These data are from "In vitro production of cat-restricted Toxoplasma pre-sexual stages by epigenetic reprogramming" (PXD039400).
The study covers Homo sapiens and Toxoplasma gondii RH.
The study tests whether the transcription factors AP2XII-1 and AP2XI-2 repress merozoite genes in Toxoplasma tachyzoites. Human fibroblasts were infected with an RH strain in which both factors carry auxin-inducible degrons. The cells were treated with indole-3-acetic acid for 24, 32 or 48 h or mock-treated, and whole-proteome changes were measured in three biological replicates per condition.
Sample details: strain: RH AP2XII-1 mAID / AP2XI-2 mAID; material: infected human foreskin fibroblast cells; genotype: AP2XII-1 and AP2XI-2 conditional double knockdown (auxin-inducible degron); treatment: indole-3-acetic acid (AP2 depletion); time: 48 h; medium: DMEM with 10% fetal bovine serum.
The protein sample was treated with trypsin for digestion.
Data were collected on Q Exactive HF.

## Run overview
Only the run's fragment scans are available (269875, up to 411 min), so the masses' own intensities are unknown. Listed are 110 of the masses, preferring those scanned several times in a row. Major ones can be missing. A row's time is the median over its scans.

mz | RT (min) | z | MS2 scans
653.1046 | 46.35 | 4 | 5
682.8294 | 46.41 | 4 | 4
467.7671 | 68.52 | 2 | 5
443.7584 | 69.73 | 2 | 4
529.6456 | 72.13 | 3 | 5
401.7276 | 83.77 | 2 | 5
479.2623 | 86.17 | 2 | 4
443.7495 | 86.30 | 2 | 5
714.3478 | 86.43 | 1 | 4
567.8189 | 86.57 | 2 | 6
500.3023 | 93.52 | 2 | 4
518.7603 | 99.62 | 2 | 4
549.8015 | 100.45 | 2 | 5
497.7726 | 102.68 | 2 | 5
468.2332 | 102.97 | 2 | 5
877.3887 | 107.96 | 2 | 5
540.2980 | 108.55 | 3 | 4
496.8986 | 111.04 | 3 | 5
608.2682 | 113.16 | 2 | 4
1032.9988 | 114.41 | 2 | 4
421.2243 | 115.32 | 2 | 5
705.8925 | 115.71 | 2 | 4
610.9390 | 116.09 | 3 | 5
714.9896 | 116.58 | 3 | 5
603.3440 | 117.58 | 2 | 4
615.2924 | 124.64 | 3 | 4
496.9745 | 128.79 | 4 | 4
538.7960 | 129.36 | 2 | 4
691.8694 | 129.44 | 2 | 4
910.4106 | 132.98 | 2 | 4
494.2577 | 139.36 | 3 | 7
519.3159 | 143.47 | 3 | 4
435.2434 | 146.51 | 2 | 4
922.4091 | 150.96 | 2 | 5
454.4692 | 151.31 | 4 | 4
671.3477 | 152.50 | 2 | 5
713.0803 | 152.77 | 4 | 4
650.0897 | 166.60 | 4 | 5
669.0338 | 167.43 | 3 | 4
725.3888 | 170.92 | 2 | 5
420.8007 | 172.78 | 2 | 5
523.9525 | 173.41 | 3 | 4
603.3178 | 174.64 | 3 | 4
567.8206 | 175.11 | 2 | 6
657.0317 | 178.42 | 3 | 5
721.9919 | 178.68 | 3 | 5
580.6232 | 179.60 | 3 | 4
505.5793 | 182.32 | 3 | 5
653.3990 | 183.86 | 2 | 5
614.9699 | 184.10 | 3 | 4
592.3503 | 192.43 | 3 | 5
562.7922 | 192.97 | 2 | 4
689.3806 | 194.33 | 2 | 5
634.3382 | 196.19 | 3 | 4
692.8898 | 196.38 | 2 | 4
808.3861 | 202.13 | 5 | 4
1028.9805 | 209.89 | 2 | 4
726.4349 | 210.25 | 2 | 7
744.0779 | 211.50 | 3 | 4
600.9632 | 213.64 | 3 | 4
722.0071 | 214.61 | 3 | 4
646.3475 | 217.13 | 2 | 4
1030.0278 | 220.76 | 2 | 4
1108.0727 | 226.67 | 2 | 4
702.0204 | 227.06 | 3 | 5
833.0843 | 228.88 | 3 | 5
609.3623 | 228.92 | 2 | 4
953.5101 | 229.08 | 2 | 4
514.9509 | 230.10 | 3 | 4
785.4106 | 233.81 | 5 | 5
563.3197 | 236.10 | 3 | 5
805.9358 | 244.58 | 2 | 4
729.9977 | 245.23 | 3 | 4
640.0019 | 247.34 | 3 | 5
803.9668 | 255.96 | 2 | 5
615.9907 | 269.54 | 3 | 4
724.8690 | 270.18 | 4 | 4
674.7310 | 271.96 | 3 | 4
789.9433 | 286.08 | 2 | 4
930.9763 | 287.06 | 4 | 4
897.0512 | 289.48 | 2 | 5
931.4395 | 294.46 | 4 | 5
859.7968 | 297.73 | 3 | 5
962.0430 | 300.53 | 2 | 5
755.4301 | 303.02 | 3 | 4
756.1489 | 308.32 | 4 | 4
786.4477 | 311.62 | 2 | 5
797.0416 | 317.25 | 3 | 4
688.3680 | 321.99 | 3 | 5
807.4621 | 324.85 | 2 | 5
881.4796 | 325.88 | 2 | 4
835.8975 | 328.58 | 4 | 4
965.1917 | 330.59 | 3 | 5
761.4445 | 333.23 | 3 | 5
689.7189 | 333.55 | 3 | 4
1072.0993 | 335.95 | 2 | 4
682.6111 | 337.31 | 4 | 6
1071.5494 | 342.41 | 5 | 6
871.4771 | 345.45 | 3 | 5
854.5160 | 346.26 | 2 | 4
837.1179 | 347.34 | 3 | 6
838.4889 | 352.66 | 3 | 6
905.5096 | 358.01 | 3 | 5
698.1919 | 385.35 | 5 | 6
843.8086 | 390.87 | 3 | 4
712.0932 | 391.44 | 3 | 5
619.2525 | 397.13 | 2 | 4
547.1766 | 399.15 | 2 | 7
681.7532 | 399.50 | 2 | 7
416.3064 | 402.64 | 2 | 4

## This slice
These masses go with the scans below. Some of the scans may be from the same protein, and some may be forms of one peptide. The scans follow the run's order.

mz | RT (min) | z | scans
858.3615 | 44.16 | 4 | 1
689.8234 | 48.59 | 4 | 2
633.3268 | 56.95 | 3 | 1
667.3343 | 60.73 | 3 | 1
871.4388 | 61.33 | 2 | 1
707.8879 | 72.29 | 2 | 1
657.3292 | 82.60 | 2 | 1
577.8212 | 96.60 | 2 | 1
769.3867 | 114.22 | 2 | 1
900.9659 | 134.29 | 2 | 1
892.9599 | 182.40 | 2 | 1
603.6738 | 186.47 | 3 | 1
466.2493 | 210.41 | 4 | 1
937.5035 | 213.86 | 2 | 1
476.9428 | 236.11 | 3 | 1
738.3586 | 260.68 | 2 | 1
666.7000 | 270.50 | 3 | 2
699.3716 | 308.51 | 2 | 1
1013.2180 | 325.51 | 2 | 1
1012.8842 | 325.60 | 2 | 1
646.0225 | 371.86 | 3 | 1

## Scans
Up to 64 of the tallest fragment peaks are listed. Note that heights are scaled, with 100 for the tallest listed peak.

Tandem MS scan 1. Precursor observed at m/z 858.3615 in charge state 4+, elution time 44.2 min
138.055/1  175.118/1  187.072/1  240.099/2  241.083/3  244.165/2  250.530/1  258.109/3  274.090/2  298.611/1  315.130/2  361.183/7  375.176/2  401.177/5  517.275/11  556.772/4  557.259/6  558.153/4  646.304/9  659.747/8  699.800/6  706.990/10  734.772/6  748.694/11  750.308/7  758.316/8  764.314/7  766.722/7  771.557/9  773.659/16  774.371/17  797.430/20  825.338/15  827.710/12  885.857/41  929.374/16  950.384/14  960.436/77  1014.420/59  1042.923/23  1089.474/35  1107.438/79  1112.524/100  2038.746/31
Matched peaks: 175.118: y(1), 361.183: y(3), 517.275: y(5), 646.304: y(6), 774.371: y(7), 960.436: y(9), 1089.474: y(10), 401.177: b(3), 699.800: b(12)^2+, 764.314: b(13)^2+, 885.857: b(16)^2+, 1014.420: b(18)^2+, 1042.923: b(19)^2+, 1107.438: b(20)^2+, 758.316: y(14)-NH3^2+, 187.072: int. EG, 240.099: int. EQ-H2O, 258.109: int. EQ, 315.130: int. QEG
Putative IDs: {"ERDPEGEDGREQEGGEQEGEQEGEQEGVGER": "90%"}
Protein: Uncharacterized protein (TGRH88_075260, A0A7J6K2L4, Toxoplasma gondii)

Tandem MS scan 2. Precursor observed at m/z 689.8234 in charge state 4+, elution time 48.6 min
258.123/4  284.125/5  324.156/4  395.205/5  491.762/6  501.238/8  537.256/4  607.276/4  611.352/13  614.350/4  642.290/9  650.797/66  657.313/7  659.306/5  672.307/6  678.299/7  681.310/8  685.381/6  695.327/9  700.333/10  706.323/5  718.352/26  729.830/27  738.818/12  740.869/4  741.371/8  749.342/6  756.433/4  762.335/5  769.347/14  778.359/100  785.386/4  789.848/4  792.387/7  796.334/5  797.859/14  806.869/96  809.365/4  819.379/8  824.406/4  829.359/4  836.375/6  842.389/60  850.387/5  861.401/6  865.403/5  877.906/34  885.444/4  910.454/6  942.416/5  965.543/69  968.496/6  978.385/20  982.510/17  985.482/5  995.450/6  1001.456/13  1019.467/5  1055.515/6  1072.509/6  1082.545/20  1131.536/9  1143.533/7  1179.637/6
Matched peaks: 650.797: y(12)^2+, 729.830: y(14)^2+, 778.359: y(15)^2+, 806.869: y(16)^2+, 842.389: y(17)^2+, 877.906: y(18)^2+, 1019.467: y(21)^2+, 395.205: b(4), 718.352: b(7), 501.238: b(10)^2+, 1072.509: b(11), 1143.533: b(12), 741.371: y(7)-H2O, 642.290: y(12)-NH3^2+, 769.347: y(15)-H2O^2+, 797.859: y(16)-H2O^2+, 700.333: b(7)-H2O, 284.125: int. EPG, 324.156: int. PPE, 607.276: int. PPEPGE
Putative IDs: {"GVHTPPEPGEAAGPGTPGEEEGRGEGQR via the M+1 peak": "90%"}
Protein: Cleavage and polyadenylation specificity factor subunit 2 (BN1205_070500, V4Z8X8, Toxoplasma gondii)

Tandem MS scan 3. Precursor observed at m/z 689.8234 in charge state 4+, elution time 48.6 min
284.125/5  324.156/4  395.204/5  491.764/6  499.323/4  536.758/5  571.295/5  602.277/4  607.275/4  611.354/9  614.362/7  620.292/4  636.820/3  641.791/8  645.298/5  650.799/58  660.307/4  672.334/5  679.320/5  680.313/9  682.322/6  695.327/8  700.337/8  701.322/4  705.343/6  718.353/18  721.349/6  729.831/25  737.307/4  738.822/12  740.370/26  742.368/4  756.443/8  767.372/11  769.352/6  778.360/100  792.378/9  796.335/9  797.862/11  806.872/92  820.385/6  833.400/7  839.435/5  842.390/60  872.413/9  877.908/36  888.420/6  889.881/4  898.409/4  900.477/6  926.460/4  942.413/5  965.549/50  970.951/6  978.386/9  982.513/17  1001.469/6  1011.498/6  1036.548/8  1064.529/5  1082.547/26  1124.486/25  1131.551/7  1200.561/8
Matched peaks: 602.277: y(11)^2+, 650.799: y(12)^2+, 701.322: y(13)^2+, 729.831: y(14)^2+, 778.360: y(15)^2+, 806.872: y(16)^2+, 842.390: y(17)^2+, 877.908: y(18)^2+, 395.204: b(4), 718.353: b(7), 1001.469: b(10), 536.758: b(11)^2+, 1200.561: b(13), 742.368: y(7)-NH3, 641.791: y(12)-H2O^2+, 769.352: y(15)-H2O^2+, 797.862: y(16)-H2O^2+, 571.295: b(6)-H2O, 700.337: b(7)-H2O, 284.125: int. EPG, 324.156: int. PPE, 607.275: int. PPEPGE
Putative IDs: {"GVHTPPEPGEAAGPGTPGEEEGRGEGQR via the M+1 peak": "90%"}
Protein: Cleavage and polyadenylation specificity factor subunit 2 (BN1205_070500, V4Z8X8, Toxoplasma gondii)

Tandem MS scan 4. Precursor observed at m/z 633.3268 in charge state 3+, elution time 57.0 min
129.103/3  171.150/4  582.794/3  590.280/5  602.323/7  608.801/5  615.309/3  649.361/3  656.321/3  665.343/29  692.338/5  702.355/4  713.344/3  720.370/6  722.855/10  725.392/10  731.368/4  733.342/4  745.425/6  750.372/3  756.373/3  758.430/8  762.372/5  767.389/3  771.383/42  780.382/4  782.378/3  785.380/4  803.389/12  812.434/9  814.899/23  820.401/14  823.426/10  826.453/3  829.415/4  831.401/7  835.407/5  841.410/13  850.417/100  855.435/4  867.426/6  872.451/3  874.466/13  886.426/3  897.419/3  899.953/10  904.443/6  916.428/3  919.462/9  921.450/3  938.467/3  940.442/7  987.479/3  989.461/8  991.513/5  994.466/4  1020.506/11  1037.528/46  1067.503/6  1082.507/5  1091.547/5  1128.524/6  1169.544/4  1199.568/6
Matched peaks: 758.430: y(7), 608.801: y(11)^2+, 665.343: y(12)^2+, 722.855: y(13)^2+, 771.383: y(14)^2+, 814.899: y(15)^2+, 850.417: y(16)^2+, 899.953: y(17)^2+, 1128.524: y(10)-NH3, 1199.568: y(11)-NH3, 762.372: y(14)-H2O^2+, 841.410: y(16)-H2O^2+, 171.150: a(2)
Putative IDs: {"VVASPDLAEEEGVSPSRR": "90%"}
Protein: Slc30a2 protein (TGRH88_064480, A0A7J6JVR4, Toxoplasma gondii)

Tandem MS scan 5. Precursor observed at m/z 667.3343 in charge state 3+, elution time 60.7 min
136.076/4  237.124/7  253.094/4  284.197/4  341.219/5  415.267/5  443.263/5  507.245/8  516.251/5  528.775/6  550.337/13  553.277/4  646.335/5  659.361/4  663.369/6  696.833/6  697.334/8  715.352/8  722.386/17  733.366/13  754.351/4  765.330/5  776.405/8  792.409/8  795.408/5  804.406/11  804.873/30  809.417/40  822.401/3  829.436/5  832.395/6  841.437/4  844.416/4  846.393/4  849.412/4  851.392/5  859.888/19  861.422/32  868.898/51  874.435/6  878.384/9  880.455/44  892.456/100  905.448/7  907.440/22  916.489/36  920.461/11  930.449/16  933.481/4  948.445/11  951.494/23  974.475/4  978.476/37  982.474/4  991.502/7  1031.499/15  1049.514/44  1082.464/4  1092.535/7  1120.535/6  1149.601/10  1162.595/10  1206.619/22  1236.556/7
Matched peaks: 550.337: y(4), 722.386: y(6), 809.417: y(7), 880.455: y(8), 951.494: y(9), 646.335: b(6), 733.366: b(7), 804.406: b(8), 861.422: b(9), 948.445: b(10), 1049.514: b(11), 1120.535: b(12), 933.481: y(9)-H2O, 715.352: b(7)-H2O, 930.449: b(10)-H2O, 1031.499: b(11)-H2O, 516.251: b(11)-H2O^2+, 776.405: a(8), 920.461: a(10), 136.076: imm(Y)
Putative IDs: {"RPFSASSAGSTAASGDIYVR": "99%"}
Protein: Slc30a2 protein (TGRH88_064480, A0A7J6JVR4, Toxoplasma gondii)
Probably co-isolated: GILAADESTGSIAK, charge 2, m/z 666.86; its peaks: 284.197: b(3), 663.369: y(7), 792.409: y(8), 907.440: y(9), 978.476: y(10), 1162.595: y(12)

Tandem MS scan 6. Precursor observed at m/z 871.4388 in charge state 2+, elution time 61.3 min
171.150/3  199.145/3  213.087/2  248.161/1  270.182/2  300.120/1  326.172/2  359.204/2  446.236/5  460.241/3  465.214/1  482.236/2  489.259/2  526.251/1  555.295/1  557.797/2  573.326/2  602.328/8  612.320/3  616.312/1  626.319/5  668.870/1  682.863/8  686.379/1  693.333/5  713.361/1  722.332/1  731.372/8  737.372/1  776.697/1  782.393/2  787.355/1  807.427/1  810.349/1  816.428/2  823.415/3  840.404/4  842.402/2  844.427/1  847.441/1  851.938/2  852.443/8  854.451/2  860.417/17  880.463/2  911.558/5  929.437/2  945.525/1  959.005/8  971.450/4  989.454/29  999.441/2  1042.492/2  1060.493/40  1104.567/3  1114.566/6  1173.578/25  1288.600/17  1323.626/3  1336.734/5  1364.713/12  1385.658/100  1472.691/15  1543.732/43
Matched peaks: 359.204: y(3), 446.236: y(4), 602.328: y(6), 731.372: y(7), 860.417: y(8), 989.454: y(9), 1060.493: y(10), 1173.578: y(11), 1288.600: y(12), 1385.658: y(13), 693.333: y(13)^2+, 1472.691: y(14), 1543.732: y(15), 199.145: b(2), 270.182: b(3), 713.361: y(7)-H2O, 842.402: y(8)-H2O, 971.450: y(9)-H2O, 1042.492: y(10)-H2O, 171.150: a(2), 213.087: int. PD, 300.120: int. SPD, 326.172: int. PDL, 526.251: int. PDLAE
Putative IDs: {"VVASPDLAEEEGVSPSR": "99%"}
Protein: Slc30a2 protein (TGRH88_064480, A0A7J6JVR4, Toxoplasma gondii)

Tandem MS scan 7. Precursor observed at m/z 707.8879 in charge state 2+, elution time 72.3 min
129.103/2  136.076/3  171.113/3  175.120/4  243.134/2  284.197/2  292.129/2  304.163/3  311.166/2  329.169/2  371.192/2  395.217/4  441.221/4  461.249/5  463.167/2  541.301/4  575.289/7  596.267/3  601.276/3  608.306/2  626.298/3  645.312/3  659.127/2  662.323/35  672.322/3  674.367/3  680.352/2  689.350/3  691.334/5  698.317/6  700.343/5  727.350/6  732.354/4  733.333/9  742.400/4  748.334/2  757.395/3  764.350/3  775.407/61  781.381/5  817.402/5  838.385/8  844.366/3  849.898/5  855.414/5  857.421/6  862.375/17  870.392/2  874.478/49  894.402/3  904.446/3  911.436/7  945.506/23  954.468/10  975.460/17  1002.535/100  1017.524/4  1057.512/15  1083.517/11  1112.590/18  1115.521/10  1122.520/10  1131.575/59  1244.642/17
Matched peaks: 175.120: y(1), 461.249: y(4), 575.289: y(5), 662.323: y(6), 775.407: y(7), 874.478: y(8), 945.506: y(9), 1002.535: y(10), 1131.575: y(11), 171.113: b(2), 284.197: b(3), 541.301: b(6), 757.395: y(7)-H2O, 243.134: int. LE, 371.192: int. ALEG
Putative IDs: {"VALEGAVLSNAQSR": "99%"}
Protein: Cleavage and polyadenylation specificity factor subunit 2 (BN1205_070500, V4Z8X8, Toxoplasma gondii)
Probably co-isolated: GYAFIEYEHER, charge 2, m/z 707.33; its peaks: 292.129: b(3), 304.163: y(2), 441.221: y(3), 733.333: y(5), 862.375: y(6), 975.460: y(7), 1122.520: y(8)

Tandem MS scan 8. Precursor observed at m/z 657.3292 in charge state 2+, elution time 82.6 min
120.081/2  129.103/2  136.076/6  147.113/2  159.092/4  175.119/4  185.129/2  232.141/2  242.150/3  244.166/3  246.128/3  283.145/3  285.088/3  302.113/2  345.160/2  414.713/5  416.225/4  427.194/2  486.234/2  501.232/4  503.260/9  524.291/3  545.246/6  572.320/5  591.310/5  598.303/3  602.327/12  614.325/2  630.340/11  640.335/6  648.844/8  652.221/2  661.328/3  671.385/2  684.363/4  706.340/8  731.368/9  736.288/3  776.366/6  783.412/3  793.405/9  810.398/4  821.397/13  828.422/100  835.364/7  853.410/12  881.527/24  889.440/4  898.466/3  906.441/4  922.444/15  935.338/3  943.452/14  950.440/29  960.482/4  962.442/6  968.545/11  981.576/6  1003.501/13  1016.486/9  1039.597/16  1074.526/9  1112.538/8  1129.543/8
Matched peaks: 175.119: y(1), 232.141: y(2), 416.225: y(4), 503.260: y(5), 602.327: y(6), 731.368: y(7), 828.422: y(8), 414.713: y(8)^2+, 943.452: y(9), 1129.543: y(10), 185.129: b(2), 486.234: b(4), 159.092: imm(W)
Putative IDs: {"LAWDPEVSPSGR": "99%"}
Protein: Slc30a2 protein (TGRH88_064480, A0A7J6JVR4, Toxoplasma gondii)
Probably co-isolated: VREC(+57.02)LYEYFDSNDKK, charge 3, m/z 655.97; its peaks: 147.113: y(1), 591.310: y(5), 706.340: y(6), 821.397: b(6), 853.410: y(7), 950.440: b(7)

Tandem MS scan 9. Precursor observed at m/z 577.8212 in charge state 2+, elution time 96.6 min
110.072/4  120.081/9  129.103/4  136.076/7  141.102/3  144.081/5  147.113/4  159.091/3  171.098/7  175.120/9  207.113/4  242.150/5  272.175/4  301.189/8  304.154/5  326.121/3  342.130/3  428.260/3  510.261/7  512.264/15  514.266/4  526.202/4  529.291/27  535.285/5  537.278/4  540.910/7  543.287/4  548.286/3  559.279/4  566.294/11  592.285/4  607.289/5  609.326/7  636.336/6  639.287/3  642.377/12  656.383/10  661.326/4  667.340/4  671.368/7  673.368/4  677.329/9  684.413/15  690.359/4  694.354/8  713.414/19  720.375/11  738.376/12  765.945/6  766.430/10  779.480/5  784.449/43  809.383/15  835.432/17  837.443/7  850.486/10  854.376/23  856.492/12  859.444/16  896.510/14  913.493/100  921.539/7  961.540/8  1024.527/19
Matched peaks: 175.120: y(1), 529.291: y(4), 642.377: y(5), 713.414: y(6), 784.449: y(7), 913.493: y(8), 242.150: b(2), 512.264: y(4)-NH3, 1024.527: y(9)-NH3, 609.326: b(6)-NH3, 159.091: imm(W)
Putative IDs: {"LQEAALPAWR": "99%"}
Protein: Cleavage and polyadenylation specificity factor subunit 2 (BN1205_070500, V4Z8X8, Toxoplasma gondii)

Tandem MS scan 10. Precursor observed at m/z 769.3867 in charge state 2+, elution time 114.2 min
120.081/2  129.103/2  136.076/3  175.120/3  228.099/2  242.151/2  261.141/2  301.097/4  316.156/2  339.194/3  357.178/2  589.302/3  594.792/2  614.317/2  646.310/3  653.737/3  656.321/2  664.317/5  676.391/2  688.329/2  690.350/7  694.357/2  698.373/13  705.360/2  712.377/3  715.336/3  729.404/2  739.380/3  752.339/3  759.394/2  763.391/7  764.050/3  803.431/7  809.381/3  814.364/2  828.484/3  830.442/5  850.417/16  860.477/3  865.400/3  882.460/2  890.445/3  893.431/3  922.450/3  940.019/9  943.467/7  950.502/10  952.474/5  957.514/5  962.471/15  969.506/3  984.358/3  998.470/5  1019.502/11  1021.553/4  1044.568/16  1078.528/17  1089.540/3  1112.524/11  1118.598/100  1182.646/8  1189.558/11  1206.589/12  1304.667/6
Matched peaks: 175.120: y(1), 589.302: y(5), 690.350: y(6), 803.431: y(7), 950.502: y(8), 1021.553: y(9), 1118.598: y(10), 301.097: b(3)-H2O, 715.336: b(7)-H2O, 759.394: precursor-H2O^2+, 120.081: imm(F)
Putative IDs: {"AC(+57.02)SVPAFLTQASQR via the M+2 peak": "95%"}
Protein: Cleavage and polyadenylation specificity factor subunit 2 (BN1205_070500, V4Z8X8, Toxoplasma gondii)

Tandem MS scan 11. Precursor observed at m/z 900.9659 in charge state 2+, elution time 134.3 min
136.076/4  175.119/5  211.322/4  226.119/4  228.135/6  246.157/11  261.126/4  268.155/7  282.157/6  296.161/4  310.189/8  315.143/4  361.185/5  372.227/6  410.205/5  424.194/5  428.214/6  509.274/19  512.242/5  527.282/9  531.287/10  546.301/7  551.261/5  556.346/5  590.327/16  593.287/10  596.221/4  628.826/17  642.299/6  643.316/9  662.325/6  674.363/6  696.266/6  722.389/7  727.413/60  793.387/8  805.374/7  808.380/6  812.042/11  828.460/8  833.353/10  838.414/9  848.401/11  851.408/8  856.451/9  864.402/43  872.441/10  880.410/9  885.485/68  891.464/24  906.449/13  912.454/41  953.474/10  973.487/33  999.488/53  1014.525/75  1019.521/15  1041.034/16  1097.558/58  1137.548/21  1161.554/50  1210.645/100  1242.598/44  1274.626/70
Matched peaks: 175.119: y(1), 246.157: y(2), 361.185: y(3), 531.287: y(5), 727.413: y(7), 828.460: y(8), 885.485: y(9), 1014.525: y(10), 1161.554: y(11), 1274.626: y(12), 428.214: b(4), 527.282: b(5), 1097.558: y(11)-CH4SO, 1210.645: y(12)-CH4SO, 628.826: y(12)-H2O^2+, 296.161: b(3)-H2O, 410.205: b(4)-H2O, 509.274: b(5)-H2O
Putative IDs: {"EALNVLM(+15.99)EGTPVGIDAR": "99%"}
Protein: Slc30a2 protein (TGRH88_064480, A0A7J6JVR4, Toxoplasma gondii)

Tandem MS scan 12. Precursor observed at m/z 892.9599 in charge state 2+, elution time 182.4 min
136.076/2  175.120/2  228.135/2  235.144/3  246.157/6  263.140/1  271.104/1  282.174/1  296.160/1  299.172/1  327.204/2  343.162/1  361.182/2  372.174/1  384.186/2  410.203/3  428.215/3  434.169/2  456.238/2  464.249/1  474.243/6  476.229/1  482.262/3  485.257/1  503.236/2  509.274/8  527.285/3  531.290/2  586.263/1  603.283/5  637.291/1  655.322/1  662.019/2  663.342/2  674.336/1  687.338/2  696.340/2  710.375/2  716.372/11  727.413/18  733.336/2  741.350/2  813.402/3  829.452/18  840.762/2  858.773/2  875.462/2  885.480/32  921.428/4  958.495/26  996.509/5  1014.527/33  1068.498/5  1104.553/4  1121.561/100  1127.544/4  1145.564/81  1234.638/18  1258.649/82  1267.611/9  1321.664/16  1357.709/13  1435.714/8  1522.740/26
Relative to scan 11, this peptide measures about 16.01 Da lighter. The peaks in common include scan 11's b(5), y(1), y(2), y(3), y(5), y(7), y(9) and y(10). Shifted by that mass: that scan's y(11) to 1145.564.
Matched peaks: 175.120: y(1), 246.157: y(2), 361.182: y(3), 531.290: y(5), 727.413: y(7), 885.480: y(9), 1014.527: y(10), 1145.564: y(11), 1258.649: y(12), 1357.709: y(13), 428.215: b(4), 527.285: b(5), 996.509: y(10)-H2O, 1127.544: y(11)-H2O, 296.160: b(3)-H2O, 410.203: b(4)-H2O, 509.274: b(5)-H2O, 1522.740: b(15)-NH3, 228.135: int. LN, 299.172: int. ALN, 327.204: int. LNV, 482.262: int. PVGID
Putative IDs: {"EALNVLMEGTPVGIDAR": "90%"}
Protein: Slc30a2 protein (TGRH88_064480, A0A7J6JVR4, Toxoplasma gondii)

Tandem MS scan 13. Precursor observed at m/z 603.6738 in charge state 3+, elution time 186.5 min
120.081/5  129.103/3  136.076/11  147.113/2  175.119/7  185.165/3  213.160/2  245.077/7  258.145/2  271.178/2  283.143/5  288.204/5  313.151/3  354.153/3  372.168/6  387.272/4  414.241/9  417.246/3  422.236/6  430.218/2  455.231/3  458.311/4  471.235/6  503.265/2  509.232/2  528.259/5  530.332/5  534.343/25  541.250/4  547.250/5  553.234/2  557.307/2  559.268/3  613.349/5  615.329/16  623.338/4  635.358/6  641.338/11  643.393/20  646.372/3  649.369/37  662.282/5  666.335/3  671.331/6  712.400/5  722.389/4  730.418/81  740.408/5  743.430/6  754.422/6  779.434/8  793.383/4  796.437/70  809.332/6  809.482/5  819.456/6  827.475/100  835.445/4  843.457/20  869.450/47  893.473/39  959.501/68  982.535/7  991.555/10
Matched peaks: 175.119: y(1), 288.204: y(2), 387.272: y(3), 458.311: y(4), 643.393: y(6), 730.418: y(7), 827.475: y(8), 414.241: y(8)^2+, 372.168: b(3), 471.235: b(4), 528.259: b(5), 641.338: b(6), 754.422: b(7), 869.450: b(8), 982.535: b(9), 271.178: y(2)-NH3, 712.400: y(7)-H2O, 779.434: y(15)-NH3^2+, 354.153: b(3)-H2O, 623.338: b(6)-H2O, 613.349: a(6), 185.165: int. VL-CO, 213.160: int. VL, 120.081: imm(F)
Putative IDs: {"FSHVGLLDLPSGQAVLR": "99%"}
Protein: Cleavage and polyadenylation specificity factor subunit 2 (BN1205_070500, V4Z8X8, Toxoplasma gondii)
Probably co-isolated: DEYFDFVIR, charge 2, m/z 602.29; its peaks: 245.077: b(2), 534.343: y(4), 649.369: y(5), 796.437: y(6), 959.501: y(7)

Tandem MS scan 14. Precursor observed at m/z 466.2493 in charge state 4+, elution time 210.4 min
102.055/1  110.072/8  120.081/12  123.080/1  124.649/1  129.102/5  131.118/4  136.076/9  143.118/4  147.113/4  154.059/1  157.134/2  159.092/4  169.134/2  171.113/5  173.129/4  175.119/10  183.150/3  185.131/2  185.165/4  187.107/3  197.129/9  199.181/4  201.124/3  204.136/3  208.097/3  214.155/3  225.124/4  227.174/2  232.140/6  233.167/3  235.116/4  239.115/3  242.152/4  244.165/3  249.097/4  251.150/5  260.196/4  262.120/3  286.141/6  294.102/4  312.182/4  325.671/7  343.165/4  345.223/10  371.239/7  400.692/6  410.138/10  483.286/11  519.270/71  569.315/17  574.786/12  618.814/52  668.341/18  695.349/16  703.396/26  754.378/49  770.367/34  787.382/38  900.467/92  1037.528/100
Matched peaks: 175.119: y(1), 232.140: y(2), 345.223: y(3), 569.315: y(5), 787.382: y(6), 900.467: y(7), 1037.528: y(8), 519.270: y(8)^2+, 618.814: y(10)^2+, 668.341: y(11)^2+, 754.378: y(13)^2+, 242.152: b(2), 770.367: y(6)-NH3, 574.786: y(9)-NH3^2+, 225.124: b(2)-NH3, 214.155: a(2), 143.118: int. LG-CO, 171.113: int. LG, 251.150: int. HL, 286.141: int. LGD, 110.072: imm(H), 159.092: imm(W)
Putative IDs: {"LQLGDVAQHLW(+31.99)SHLGR": "90%"}
Protein: Cleavage and polyadenylation specificity factor subunit 2 (BN1205_070500, V4Z8X8, Toxoplasma gondii)

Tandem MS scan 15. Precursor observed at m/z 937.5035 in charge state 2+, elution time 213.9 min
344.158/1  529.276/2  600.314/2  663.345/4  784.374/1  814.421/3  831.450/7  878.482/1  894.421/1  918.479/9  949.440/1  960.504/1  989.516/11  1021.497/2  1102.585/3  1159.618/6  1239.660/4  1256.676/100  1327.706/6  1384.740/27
Matched peaks: 663.345: y(7), 831.450: y(9), 918.479: y(10), 989.516: y(11), 1102.585: y(12), 1159.618: y(13), 1256.676: y(14), 1327.706: y(15), 1384.740: y(16), 814.421: y(9)-NH3, 1239.660: y(14)-NH3, 529.276: b(6)-H2O, 600.314: b(7)-H2O
Putative IDs: {"TAGFLGAPGLASPAGVFGGAR": "90%"}
Protein: Cleavage and polyadenylation specificity factor subunit 2 (BN1205_070500, V4Z8X8, Toxoplasma gondii)

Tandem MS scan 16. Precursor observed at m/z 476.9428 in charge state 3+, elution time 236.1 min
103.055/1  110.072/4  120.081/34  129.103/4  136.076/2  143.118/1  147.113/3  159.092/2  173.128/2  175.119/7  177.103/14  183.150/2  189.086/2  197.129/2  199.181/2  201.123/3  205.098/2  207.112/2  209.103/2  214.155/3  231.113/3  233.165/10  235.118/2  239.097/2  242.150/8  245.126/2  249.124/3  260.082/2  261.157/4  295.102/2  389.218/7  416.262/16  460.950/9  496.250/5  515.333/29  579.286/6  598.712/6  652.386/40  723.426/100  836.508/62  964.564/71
Matched peaks: 175.119: y(1), 416.262: y(3), 515.333: y(4), 652.386: y(5), 723.426: y(6), 836.508: y(7), 964.564: y(8), 205.098: b(2), 177.103: a(2), 209.103: int. AH, 214.155: int. LQ-CO, 242.150: int. LQ, 389.218: int. FLQ, 110.072: imm(H), 120.081: imm(F)
Putative IDs: {"GFFLQIAHVLQR": "99%"}
Protein: Cleavage and polyadenylation specificity factor subunit 2 (BN1205_070500, V4Z8X8, Toxoplasma gondii)

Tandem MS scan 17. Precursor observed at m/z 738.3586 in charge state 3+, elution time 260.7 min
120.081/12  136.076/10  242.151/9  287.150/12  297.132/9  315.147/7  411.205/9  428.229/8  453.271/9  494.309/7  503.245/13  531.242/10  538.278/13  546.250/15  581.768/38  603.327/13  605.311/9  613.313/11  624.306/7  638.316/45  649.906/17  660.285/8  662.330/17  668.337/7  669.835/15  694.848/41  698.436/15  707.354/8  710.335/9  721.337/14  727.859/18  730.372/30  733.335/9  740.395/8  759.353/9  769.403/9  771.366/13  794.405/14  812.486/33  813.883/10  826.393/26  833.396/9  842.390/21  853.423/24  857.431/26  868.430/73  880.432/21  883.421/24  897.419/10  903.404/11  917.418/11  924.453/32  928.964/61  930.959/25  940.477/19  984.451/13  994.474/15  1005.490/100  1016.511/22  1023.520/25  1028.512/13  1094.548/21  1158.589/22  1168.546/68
Matched peaks: 897.419: y(8), 984.451: y(9), 613.313: y(11)^2+, 826.393: y(15)-H2O^2+, 120.081: imm(F)
Putative IDs: {"TLNQSSDELQLSMGNAMFVK": "50%"}
Protein: Alpha-1-antichymotrypsin (SERPINA3, P01011, Homo sapiens), if the peptide is right

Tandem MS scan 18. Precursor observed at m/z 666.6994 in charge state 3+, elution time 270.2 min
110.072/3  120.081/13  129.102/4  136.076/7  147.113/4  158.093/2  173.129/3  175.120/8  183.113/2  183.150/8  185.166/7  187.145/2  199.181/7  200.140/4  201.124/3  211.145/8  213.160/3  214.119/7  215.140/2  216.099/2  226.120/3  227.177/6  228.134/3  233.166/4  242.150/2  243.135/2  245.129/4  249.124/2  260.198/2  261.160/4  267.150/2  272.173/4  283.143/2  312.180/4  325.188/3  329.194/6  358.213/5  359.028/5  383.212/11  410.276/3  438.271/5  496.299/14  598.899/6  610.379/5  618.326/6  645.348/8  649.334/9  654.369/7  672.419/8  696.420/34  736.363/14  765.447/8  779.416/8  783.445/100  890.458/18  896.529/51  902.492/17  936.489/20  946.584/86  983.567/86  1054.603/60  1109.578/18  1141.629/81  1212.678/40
Matched peaks: 175.120: y(1), 312.180: y(2), 383.212: y(3), 496.299: y(4), 696.420: y(6), 783.445: y(7), 896.529: y(8), 983.567: y(9), 1054.603: y(10), 1141.629: y(11), 1212.678: y(12), 214.119: b(2), 158.093: y(1)-NH3, 765.447: y(7)-H2O, 779.416: y(15)-NH3^2+, 654.369: b(6)-H2O, 173.129: int. SL-CO, 183.113: int. SL-H2O, 183.150: int. PL-CO, 199.181: int. LL-CO, 201.124: int. SL, 211.145: int. PL, 216.099: int. TN, 227.177: int. LL, 233.166: int. LF-CO, 249.124: int. FT, 261.160: int. LF, 325.188: int. NPL, 358.213: int. PLF, 110.072: imm(H), 120.081: imm(F)
Putative IDs: {"VNPLFTNASASLSSLLAHR": "99%"}
Protein: Cleavage and polyadenylation specificity factor subunit 2 (BN1205_070500, V4Z8X8, Toxoplasma gondii)

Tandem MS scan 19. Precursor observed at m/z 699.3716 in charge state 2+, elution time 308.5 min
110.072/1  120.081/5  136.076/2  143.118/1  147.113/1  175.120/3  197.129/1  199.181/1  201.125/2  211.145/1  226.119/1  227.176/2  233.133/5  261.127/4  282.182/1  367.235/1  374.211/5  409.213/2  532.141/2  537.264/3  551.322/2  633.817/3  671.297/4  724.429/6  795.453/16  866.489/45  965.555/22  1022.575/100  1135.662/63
Matched peaks: -
Putative IDs: unassigned

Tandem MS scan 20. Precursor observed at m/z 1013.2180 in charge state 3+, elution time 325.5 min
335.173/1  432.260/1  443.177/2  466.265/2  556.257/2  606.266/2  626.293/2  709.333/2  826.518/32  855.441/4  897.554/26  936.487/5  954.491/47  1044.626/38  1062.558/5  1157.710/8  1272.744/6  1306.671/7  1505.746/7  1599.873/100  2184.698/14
Matched peaks: 432.260: y(4), 826.518: y(8), 897.554: y(9), 1044.626: y(10), 1157.710: y(11), 1272.744: y(12), 1599.873: y(15), 954.491: b(9), 936.487: b(9)-H2O, 1306.671: b(13)-H2O, 443.177: int. PETD
Putative IDs: {"KPAEEAQTVPVSSLPETDLFAPLALVASR via the M+1 peak": "90%"}
Protein: Myb family DNA-binding domain-containing protein (BN1205_045260, B9QFH6, Toxoplasma gondii)

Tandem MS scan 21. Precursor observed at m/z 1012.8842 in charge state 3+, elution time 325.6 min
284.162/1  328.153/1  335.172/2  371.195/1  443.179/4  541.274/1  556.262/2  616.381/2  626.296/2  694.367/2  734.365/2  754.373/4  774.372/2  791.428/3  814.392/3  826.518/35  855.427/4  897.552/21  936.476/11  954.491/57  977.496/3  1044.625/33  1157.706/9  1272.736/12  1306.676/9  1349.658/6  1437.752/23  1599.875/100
Matched peaks: 616.381: y(6), 826.518: y(8), 897.552: y(9), 1044.625: y(10), 1157.706: y(11), 1272.736: y(12), 1599.875: y(15), 754.373: b(7), 855.427: b(8), 954.491: b(9), 1437.752: b(14), 791.428: y(15)-H2O^2+, 936.476: b(9)-H2O, 1306.676: b(13)-H2O, 284.162: int. PVS, 328.153: int. PET, 371.195: int. PVSS, 443.179: int. PETD, 556.262: int. PETDL
Putative IDs: {"KPAEEAQTVPVSSLPETDLFAPLALVASR": "90%"}
Protein: Myb family DNA-binding domain-containing protein (BN1205_045260, B9QFH6, Toxoplasma gondii)

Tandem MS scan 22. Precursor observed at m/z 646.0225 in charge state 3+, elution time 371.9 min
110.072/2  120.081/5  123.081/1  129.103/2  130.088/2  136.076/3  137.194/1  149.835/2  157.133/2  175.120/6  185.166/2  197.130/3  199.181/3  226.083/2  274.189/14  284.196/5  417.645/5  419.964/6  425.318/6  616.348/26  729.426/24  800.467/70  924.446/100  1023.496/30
Matched peaks: 175.120: y(1), 274.189: y(2), 616.348: y(5), 729.426: y(6), 800.467: y(7), 924.446: b(9), 284.196: int. AVL, 110.072: imm(H)
Putative IDs: {"GSTHAVLEEVIALLNDVR": "90%"}
Protein: Uncharacterized protein (TGRH88_075260, A0A7J6K2L4, Toxoplasma gondii)

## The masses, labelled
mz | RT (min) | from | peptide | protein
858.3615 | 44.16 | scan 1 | ERDPEGEDGREQEGGEQEGEQEGEQEGVGER | Uncharacterized protein (A0A7J6K2L4)
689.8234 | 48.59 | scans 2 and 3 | GVHTPPEPGEAAGPGTPGEEEGRGEGQR via the M+1 peak | Cleavage and polyadenylation specificity factor subunit 2 (V4Z8X8)
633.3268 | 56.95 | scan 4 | VVASPDLAEEEGVSPSRR | Slc30a2 protein (A0A7J6JVR4)
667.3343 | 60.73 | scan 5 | RPFSASSAGSTAASGDIYVR | Slc30a2 protein (A0A7J6JVR4)
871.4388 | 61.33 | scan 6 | VVASPDLAEEEGVSPSR | Slc30a2 protein (A0A7J6JVR4)
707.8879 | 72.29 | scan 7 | VALEGAVLSNAQSR | Cleavage and polyadenylation specificity factor subunit 2 (V4Z8X8)
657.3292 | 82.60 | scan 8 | LAWDPEVSPSGR | Slc30a2 protein (A0A7J6JVR4)
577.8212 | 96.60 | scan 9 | LQEAALPAWR | Cleavage and polyadenylation specificity factor subunit 2 (V4Z8X8)
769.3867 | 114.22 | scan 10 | AC(+57.02)SVPAFLTQASQR via the M+2 peak | Cleavage and polyadenylation specificity factor subunit 2 (V4Z8X8)
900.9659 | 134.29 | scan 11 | EALNVLM(+15.99)EGTPVGIDAR | Slc30a2 protein (A0A7J6JVR4)
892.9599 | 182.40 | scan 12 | EALNVLMEGTPVGIDAR | Slc30a2 protein (A0A7J6JVR4)
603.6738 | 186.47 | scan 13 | FSHVGLLDLPSGQAVLR | Cleavage and polyadenylation specificity factor subunit 2 (V4Z8X8)
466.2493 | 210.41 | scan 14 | LQLGDVAQHLW(+31.99)SHLGR | Cleavage and polyadenylation specificity factor subunit 2 (V4Z8X8)
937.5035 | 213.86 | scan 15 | TAGFLGAPGLASPAGVFGGAR | Cleavage and polyadenylation specificity factor subunit 2 (V4Z8X8)
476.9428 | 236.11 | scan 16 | GFFLQIAHVLQR | Cleavage and polyadenylation specificity factor subunit 2 (V4Z8X8)
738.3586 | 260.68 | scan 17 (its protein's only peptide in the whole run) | TLNQSSDELQLSMGNAMFVK (uncertain) | SERPINA3, if the peptide is right (rests on one peptide)
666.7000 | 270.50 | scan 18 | VNPLFTNASASLSSLLAHR | Cleavage and polyadenylation specificity factor subunit 2 (V4Z8X8)
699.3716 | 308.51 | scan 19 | no label | -
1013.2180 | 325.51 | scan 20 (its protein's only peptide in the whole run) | KPAEEAQTVPVSSLPETDLFAPLALVASR via the M+1 peak | Myb family DNA-binding domain-containing protein (B9QFH6) (rests on one peptide)
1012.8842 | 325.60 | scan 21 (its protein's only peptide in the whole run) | KPAEEAQTVPVSSLPETDLFAPLALVASR | Myb family DNA-binding domain-containing protein (B9QFH6) (rests on one peptide)
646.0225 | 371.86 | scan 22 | GSTHAVLEEVIALLNDVR | Uncharacterized protein (A0A7J6K2L4)

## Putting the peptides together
- Scans 1 and 22: 2 peptides of Uncharacterized protein (TGRH88_075260, A0A7J6K2L4, Toxoplasma gondii). These scans cover residues 86-103 and 1359-1389 of its 2238 residues.
- Scans 2, 3, 7, 9, 10, 13, 14, 15, 16 and 18: 9 peptides of Cleavage and polyadenylation specificity factor subunit 2 (BN1205_070500, V4Z8X8, Toxoplasma gondii). These scans cover residues 106-119, 123-136, 146-173, 377-388, 458-476, 614-634, 1167-1176, 1394-1410 and 1609-1624 of its 1707 residues.
- Scans 4, 5, 6, 8, 11 and 12: 5 peptides of Slc30a2 protein (TGRH88_064480, A0A7J6JVR4, Toxoplasma gondii). These scans cover residues 274-291, 645-656, 698-717 and 788-804 of its 896 residues.